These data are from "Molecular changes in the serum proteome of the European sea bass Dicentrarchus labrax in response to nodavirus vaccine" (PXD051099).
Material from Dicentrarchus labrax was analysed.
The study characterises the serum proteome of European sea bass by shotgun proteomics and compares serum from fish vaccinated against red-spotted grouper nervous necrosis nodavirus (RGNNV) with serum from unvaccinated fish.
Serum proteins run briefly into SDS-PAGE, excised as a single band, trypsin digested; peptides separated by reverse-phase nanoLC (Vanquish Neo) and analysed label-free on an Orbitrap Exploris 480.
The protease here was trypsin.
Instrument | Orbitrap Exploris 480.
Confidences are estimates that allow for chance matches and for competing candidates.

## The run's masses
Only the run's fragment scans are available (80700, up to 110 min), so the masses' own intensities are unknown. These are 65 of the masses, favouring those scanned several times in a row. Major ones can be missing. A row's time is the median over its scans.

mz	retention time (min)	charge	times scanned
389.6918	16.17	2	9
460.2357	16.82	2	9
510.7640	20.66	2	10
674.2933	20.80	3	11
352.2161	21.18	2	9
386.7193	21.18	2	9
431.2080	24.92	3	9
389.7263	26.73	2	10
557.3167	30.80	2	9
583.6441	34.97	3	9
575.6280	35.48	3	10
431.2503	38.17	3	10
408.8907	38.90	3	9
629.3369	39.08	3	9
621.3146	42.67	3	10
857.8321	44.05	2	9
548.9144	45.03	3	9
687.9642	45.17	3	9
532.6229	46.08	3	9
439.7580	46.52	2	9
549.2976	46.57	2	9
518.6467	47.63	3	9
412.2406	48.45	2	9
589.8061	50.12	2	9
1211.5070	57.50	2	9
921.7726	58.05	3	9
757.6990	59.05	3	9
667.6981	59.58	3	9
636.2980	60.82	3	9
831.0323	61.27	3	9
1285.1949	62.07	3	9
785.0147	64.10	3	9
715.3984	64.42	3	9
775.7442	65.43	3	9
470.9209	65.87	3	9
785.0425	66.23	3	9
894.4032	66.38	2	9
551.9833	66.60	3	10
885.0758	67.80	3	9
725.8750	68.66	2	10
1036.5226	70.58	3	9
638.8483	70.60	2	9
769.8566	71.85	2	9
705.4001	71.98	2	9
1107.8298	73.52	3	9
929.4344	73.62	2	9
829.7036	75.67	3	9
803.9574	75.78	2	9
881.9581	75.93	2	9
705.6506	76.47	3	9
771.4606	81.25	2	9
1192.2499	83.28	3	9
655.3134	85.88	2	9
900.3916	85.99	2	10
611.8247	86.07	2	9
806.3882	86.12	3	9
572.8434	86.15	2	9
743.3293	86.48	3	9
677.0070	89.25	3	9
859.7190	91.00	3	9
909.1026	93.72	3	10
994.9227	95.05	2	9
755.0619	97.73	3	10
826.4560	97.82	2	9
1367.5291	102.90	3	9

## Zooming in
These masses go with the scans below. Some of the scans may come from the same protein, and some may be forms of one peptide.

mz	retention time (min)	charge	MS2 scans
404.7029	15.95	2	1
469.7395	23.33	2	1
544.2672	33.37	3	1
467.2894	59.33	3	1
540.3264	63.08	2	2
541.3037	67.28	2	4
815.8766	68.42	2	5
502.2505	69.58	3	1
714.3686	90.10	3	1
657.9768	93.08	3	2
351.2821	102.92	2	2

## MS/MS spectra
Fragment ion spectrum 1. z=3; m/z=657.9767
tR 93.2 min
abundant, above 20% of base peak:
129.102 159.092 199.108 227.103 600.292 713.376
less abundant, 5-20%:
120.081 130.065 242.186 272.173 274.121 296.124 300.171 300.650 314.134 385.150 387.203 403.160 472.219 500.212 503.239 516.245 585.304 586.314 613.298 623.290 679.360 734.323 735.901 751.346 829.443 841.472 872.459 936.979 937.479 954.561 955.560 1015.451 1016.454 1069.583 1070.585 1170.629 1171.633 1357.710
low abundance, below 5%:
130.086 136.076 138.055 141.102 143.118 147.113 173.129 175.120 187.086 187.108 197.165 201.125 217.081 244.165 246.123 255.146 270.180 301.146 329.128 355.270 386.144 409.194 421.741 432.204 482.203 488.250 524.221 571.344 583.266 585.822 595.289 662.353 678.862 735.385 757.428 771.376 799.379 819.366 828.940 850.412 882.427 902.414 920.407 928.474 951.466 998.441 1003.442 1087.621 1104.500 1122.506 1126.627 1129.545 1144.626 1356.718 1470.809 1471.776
Call: no reliable match

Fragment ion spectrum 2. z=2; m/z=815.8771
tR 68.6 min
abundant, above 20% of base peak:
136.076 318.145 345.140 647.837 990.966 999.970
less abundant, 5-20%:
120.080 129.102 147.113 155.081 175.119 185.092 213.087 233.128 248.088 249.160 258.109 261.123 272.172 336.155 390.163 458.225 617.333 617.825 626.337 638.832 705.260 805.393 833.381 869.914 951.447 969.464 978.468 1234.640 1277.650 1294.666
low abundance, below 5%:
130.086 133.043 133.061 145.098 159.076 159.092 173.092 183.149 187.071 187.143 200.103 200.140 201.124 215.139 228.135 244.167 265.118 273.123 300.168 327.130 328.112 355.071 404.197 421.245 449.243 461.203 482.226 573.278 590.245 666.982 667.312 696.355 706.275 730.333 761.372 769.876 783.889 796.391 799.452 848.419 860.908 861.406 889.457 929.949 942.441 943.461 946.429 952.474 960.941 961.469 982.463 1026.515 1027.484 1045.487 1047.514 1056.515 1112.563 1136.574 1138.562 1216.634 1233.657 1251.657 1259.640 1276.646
Call: no peptide assigned

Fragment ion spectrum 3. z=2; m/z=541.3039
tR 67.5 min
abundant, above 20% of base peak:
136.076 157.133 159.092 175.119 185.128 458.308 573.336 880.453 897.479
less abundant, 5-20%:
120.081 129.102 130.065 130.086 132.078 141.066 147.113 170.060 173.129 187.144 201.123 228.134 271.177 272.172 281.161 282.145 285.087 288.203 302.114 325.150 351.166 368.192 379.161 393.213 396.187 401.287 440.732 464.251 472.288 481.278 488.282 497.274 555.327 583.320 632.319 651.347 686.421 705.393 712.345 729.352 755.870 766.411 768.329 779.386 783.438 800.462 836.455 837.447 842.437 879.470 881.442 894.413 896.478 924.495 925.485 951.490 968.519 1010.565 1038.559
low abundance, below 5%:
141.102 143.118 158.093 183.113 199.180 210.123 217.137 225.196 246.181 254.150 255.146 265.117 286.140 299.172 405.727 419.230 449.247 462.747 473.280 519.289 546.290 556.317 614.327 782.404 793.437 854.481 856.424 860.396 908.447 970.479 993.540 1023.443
Call: (pyro)-QLNGLDGILR, probability 0.55; else (pyro)-QLGNLDGILR, probability 0.40
These differ by one swap of neighbours.
Fragment annotation, taking the likeliest candidate:
y4 458.31
y5 573.34
y1 175.12
y2 288.20
b4 396.19
y6 686.42
a4 368.19
b4-NH3 379.16
y2-NH3 271.18
y5-H2O 555.33
y3 401.29
y1-NH3 158.09
internal-GLD 286.14
Further peaks fit a co-eluting peptide: WDFC(cam)SIPR/2 at m/z 540.75, with y2 272.17, b2 302.11, y4 472.29, y5 632.32, y6 779.39, y7 894.41

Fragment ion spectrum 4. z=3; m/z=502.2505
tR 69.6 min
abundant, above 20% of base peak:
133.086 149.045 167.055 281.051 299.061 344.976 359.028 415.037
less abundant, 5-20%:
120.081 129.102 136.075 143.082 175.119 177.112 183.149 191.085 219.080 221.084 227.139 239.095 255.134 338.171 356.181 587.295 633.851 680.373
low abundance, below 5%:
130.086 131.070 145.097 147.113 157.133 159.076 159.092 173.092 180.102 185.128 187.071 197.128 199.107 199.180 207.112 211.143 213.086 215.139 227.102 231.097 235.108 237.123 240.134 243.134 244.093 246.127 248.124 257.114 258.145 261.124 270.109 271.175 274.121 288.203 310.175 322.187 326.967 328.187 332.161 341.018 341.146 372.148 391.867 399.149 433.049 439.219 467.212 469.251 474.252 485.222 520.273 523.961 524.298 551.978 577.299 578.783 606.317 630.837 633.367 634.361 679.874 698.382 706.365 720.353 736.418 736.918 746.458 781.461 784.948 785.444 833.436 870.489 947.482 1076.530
Call: SMLPENLNHFFR, probability 0.90
Fragment annotation:
Imm-F 120.08
a2 191.09
y9++ 587.30
y1 175.12
b2 219.08
y7 947.48
y5 720.35
y8 1076.53
y4 606.32
y9-NH3++ 578.78
y7++ 474.25
b3 332.16
y9+++ 391.87
y3 469.25
y6 833.44
y2 322.19

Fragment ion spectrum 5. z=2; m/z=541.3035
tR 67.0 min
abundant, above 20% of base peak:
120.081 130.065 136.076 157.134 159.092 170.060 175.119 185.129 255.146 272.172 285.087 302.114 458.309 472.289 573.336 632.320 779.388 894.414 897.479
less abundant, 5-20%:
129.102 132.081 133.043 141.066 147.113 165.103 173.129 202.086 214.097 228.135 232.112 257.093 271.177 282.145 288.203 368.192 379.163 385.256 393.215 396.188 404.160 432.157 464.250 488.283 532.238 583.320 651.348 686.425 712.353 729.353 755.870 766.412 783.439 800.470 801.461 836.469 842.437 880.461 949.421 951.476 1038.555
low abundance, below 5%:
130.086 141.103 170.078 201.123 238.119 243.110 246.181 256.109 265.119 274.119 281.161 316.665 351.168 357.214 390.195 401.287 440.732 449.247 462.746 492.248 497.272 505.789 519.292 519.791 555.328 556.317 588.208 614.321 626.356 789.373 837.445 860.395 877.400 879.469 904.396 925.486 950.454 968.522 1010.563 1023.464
Call: (pyro)-QLNGLDGILR, probability 0.50; else (pyro)-QLGNLDGILR, probability 0.40
These differ by one swap of neighbours.
Fragment annotation, taking the likeliest candidate:
y4 458.31
y5 573.34
y1 175.12
y2 288.20
b4 396.19
y6 686.43
a4 368.19
b4-NH3 379.16
y2-NH3 271.18
y3 401.29
y5-H2O 555.33
b5-NH3 492.25
Further peaks fit a co-eluting peptide: WDFC(cam)SIPR/2 at m/z 540.75, with y2 272.17, b2 302.11, y3 385.26, y4 472.29, y5 632.32, y6 779.39, y7 894.41

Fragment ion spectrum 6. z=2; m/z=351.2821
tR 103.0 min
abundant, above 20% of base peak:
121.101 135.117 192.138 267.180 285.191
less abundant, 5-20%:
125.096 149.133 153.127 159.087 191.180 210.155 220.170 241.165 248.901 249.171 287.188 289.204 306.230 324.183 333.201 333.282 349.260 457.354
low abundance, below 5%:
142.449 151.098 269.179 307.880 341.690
Call: not identified

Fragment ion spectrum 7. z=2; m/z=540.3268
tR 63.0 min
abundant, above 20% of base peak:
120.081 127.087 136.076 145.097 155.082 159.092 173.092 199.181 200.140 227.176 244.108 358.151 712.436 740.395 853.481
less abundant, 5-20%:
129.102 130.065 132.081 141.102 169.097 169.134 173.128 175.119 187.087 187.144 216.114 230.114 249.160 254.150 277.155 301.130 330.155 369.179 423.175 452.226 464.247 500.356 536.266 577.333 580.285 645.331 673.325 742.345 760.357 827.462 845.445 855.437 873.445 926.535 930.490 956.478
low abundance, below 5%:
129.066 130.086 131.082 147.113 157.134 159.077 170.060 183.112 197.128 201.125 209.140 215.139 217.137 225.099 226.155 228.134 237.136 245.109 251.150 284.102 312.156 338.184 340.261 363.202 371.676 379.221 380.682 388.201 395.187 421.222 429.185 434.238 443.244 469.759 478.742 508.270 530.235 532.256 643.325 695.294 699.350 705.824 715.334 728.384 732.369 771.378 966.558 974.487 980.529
Call: LLIYITSTR, probability 0.50; else LLIYLTSTR, probability 0.50
The I/L forms fit the peaks equally well.
Fragment annotation, taking the likeliest candidate:
y6 740.40
y7 853.48
a2 199.18
Imm-Y 136.08
b2 227.18
y5 577.33
y1 175.12
y4 464.25
y8 966.56
b3 340.26
y3 363.20
Further peaks fit a co-eluting peptide: GPVDPDVLLR/2 at m/z 540.81, with b2 155.08, b3 254.15, b4 369.18, y4 500.36, y6 712.44, y7 827.46, y8 926.54

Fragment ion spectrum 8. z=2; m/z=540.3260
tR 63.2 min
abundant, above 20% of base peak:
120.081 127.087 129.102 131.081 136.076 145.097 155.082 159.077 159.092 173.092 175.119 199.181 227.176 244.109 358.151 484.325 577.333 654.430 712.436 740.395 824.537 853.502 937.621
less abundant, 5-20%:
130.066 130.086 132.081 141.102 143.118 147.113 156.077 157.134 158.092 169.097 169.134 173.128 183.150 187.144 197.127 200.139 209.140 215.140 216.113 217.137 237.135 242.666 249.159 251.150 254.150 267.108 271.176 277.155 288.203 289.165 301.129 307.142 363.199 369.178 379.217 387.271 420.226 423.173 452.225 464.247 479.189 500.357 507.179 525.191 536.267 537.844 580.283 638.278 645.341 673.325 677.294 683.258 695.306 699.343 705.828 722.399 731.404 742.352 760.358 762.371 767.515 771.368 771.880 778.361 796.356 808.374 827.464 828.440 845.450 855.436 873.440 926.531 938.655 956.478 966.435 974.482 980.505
Call: LLIYITSTR, probability 0.50; else LLIYLTSTR, probability 0.50
The I/L forms fit the peaks equally well.
Fragment annotation, taking the likeliest candidate:
Imm-Y 136.08
y6 740.40
a2 199.18
b2 227.18
y1 175.12
y5 577.33
y4 464.25
y1-NH3 158.09
y3 363.20
Further peaks fit a co-eluting peptide: GPVDPDVLLR/2 at m/z 540.81, with b2 155.08, b3 254.15, y2 288.20, b4 369.18, y4 500.36, y6 712.44, y7 827.46, y8 926.53

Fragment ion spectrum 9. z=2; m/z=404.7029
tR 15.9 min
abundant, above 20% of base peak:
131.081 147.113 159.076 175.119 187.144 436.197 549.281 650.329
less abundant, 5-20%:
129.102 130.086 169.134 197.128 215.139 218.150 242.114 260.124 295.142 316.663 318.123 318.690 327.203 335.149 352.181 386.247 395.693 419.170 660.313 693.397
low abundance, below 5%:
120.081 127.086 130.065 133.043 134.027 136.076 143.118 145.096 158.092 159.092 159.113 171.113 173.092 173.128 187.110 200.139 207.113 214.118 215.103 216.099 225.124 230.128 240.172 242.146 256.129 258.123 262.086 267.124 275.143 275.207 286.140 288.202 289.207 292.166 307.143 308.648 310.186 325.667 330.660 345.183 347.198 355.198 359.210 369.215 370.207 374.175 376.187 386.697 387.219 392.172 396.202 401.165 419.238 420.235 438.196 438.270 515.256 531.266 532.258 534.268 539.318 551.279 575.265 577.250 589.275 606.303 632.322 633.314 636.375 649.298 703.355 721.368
Call: SATITC(cam)R, probability 0.99
Fragment annotation:
y3 436.20
a2 131.08
y5 650.33
y4 549.28
b2 159.08
internal-TI-CO 187.14
y1 175.12
y5-H2O++ 316.66
y6-H2O++ 352.18
b3-H2O 242.11
prec-H2O++ 395.69
b3 260.12
internal-TI 215.14
y2 335.15
internal-TI-H2O 197.13
y3-NH3 419.17
y2-NH3 318.12
y1-NH3 158.09
y5-H2O 632.32
internal-TC(cam) 262.09
y6 721.37
internal-AT 173.09
b4-H2O 355.20
y4++ 275.14
y6-H2O 703.36
Imm-C(cam) 133.04
y5++ 325.67
y4-NH3 532.26
internal-AT-CO 145.10
y4-H2O 531.27

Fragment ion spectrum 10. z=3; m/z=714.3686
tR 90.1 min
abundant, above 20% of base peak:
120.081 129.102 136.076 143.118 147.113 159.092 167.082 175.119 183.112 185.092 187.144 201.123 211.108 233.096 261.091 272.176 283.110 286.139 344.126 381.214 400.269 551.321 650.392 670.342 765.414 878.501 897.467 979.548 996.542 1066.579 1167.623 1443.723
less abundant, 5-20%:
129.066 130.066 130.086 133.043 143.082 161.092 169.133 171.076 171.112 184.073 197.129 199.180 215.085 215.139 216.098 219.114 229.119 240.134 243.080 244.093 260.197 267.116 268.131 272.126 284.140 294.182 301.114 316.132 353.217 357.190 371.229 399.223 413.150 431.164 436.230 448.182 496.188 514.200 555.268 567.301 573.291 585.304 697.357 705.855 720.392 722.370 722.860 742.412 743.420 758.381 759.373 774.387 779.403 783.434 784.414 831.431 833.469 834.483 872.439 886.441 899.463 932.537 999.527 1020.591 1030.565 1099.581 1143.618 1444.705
Call: EVGLWIGNEFVNLPHNFR, probability 0.99
Fragment annotation:
y5 670.34
Imm-F 120.08
Imm-W 159.09
a2 201.12
y7 897.47
b4-H2O 381.21
b3 286.14
y8 996.54
b2-H2O 211.11
y1 175.12
y12 1443.72
y9 1143.62
y6 783.43
b5-H2O 567.30
b2 229.12
b3-H2O 268.13
y12++ 722.37
internal-GNE 301.11
y4 573.29
b5 585.30
internal-GLW 357.19
y3 436.23
a4 371.23
b4 399.22
internal-GNEF 448.18
Further peaks fit a co-eluting peptide: EMTSTIDVGLSFK/2 at m/z 714.36, with y1 147.11, b2 261.09, y2 294.18, y5 551.32, y6 650.39, y7 765.41, y8 878.50, y9 979.55, y10 1066.58, y11 1167.62

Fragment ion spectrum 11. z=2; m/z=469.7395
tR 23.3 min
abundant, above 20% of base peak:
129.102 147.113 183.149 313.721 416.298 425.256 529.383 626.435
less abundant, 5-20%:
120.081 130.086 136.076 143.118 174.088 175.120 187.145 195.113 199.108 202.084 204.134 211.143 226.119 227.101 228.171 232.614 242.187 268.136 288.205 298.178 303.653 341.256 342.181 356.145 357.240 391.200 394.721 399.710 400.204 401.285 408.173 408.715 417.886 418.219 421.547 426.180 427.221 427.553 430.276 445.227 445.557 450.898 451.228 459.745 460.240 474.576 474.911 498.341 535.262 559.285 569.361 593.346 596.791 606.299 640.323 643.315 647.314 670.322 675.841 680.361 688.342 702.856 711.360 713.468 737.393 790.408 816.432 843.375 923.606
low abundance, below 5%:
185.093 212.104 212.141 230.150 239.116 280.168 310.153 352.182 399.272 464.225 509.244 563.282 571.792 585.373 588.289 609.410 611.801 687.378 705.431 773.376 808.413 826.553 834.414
Call: NSGSYALAR, probability 0.90
Fragment annotation:
y7 737.39
Imm-Y 136.08
y1 175.12
y4 430.28
a2 174.09
b2 202.08
y5 593.35
y6 680.36

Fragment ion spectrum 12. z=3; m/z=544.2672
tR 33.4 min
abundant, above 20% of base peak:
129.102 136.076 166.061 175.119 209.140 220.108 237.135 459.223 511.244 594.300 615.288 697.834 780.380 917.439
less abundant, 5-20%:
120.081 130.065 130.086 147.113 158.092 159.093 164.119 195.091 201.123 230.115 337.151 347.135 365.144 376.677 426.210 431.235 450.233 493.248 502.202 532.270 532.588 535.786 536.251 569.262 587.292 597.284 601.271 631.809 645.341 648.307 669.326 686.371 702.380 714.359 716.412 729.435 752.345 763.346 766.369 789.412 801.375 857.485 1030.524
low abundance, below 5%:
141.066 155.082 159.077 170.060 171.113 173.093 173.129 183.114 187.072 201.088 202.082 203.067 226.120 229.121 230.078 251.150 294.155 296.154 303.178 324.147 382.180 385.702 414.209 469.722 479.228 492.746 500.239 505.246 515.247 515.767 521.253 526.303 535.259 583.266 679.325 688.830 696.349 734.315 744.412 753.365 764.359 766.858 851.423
Call: VHGGSYLHWYQQR, probability 0.99
Fragment annotation:
y5 780.38
y12+++ 511.24
y4 594.30
y11++ 697.83
b2 237.14
y6 917.44
Imm-Y 136.08
y6++ 459.22
y1 175.12
a2 209.14
Imm-W 159.09
b7 714.36
y3 431.24
b6 601.27
y7 1030.52
y12++ 766.37
y5-NH3 763.35
y1-NH3 158.09
b8++ 426.21
y10++ 669.33
internal-GGSY 365.14
y9-H2O++ 631.81
y5-NH3++ 382.18
internal-GGS 202.08
y2 303.18
b3 294.16
internal-HW 324.15
internal-LH 251.15
y11-H2O++ 688.83
b6-H2O 583.27
b8 851.42
y7++ 515.77
y3-NH3 414.21
b7-H2O 696.35

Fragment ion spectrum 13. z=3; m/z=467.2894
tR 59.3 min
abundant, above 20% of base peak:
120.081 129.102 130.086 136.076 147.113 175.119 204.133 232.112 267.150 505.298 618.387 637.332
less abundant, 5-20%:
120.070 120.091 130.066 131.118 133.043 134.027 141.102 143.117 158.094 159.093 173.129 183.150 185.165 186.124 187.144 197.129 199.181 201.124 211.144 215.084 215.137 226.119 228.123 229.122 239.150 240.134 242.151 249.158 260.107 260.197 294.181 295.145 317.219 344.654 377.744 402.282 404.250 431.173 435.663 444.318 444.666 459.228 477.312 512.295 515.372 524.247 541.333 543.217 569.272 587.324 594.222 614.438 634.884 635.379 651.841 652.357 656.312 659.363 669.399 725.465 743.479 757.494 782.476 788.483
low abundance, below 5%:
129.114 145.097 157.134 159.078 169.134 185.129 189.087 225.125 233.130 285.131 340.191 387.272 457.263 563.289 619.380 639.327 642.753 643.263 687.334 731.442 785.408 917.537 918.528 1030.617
Call: LQKIEGLITSLGK, probability 0.99
Fragment annotation:
y1-H2O 129.10
y5 505.30
y1 147.11
y2 204.13
y1-NH3 130.09
y6 618.39
y4 404.25
b7 782.48
y12-NH3++ 635.38
b2 242.15
y3 317.22
b6 669.40
y12-H2O++ 634.88
y2-H2O 186.12
y8 788.48
b6-NH3 652.36
y9 917.54
y10 1030.62
b2-NH3 225.13

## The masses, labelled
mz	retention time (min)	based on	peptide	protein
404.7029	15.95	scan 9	SATITC(cam)R	Ig-like domain-containing protein (A0A8P4K7W2)
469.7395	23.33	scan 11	NSGSYALAR	ca6
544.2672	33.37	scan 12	VHGGSYLHWYQQR	Ig-like domain-containing protein (A0A8P4K7W2)
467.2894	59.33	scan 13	LQKIEGLITSLGK	ca6
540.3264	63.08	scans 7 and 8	LLIYITSTR (I or L uncertain)	Ig-like domain-containing protein (A0A8P4K7W2)
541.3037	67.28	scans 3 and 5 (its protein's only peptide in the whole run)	(pyro)-QLNGLDGILR (uncertain)	Dual specificity protein phosphatase (A0A8C4DTZ4), if the peptide is right (rests on one peptide)
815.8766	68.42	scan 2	unknown	-
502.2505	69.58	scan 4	SMLPENLNHFFR	ca6
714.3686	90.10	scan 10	EVGLWIGNEFVNLPHNFR	ca6
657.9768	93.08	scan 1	unknown	-
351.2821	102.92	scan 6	unknown	-

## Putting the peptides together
- Scans 4, 10, 11 and 13: 4 peptides of Carbonic anhydrase 6 (ca6, A0A8C4I1A0). These scans cover residues 207-218, 301-313, 344-352 and 402-419 of its 539 residues.
- Scans 7, 8, 9 and 12: 3 peptides of Ig-like domain-containing protein (A0A8P4K7W2). These scans cover residues 51-57, 62-74 and 81-89 of its 137 residues.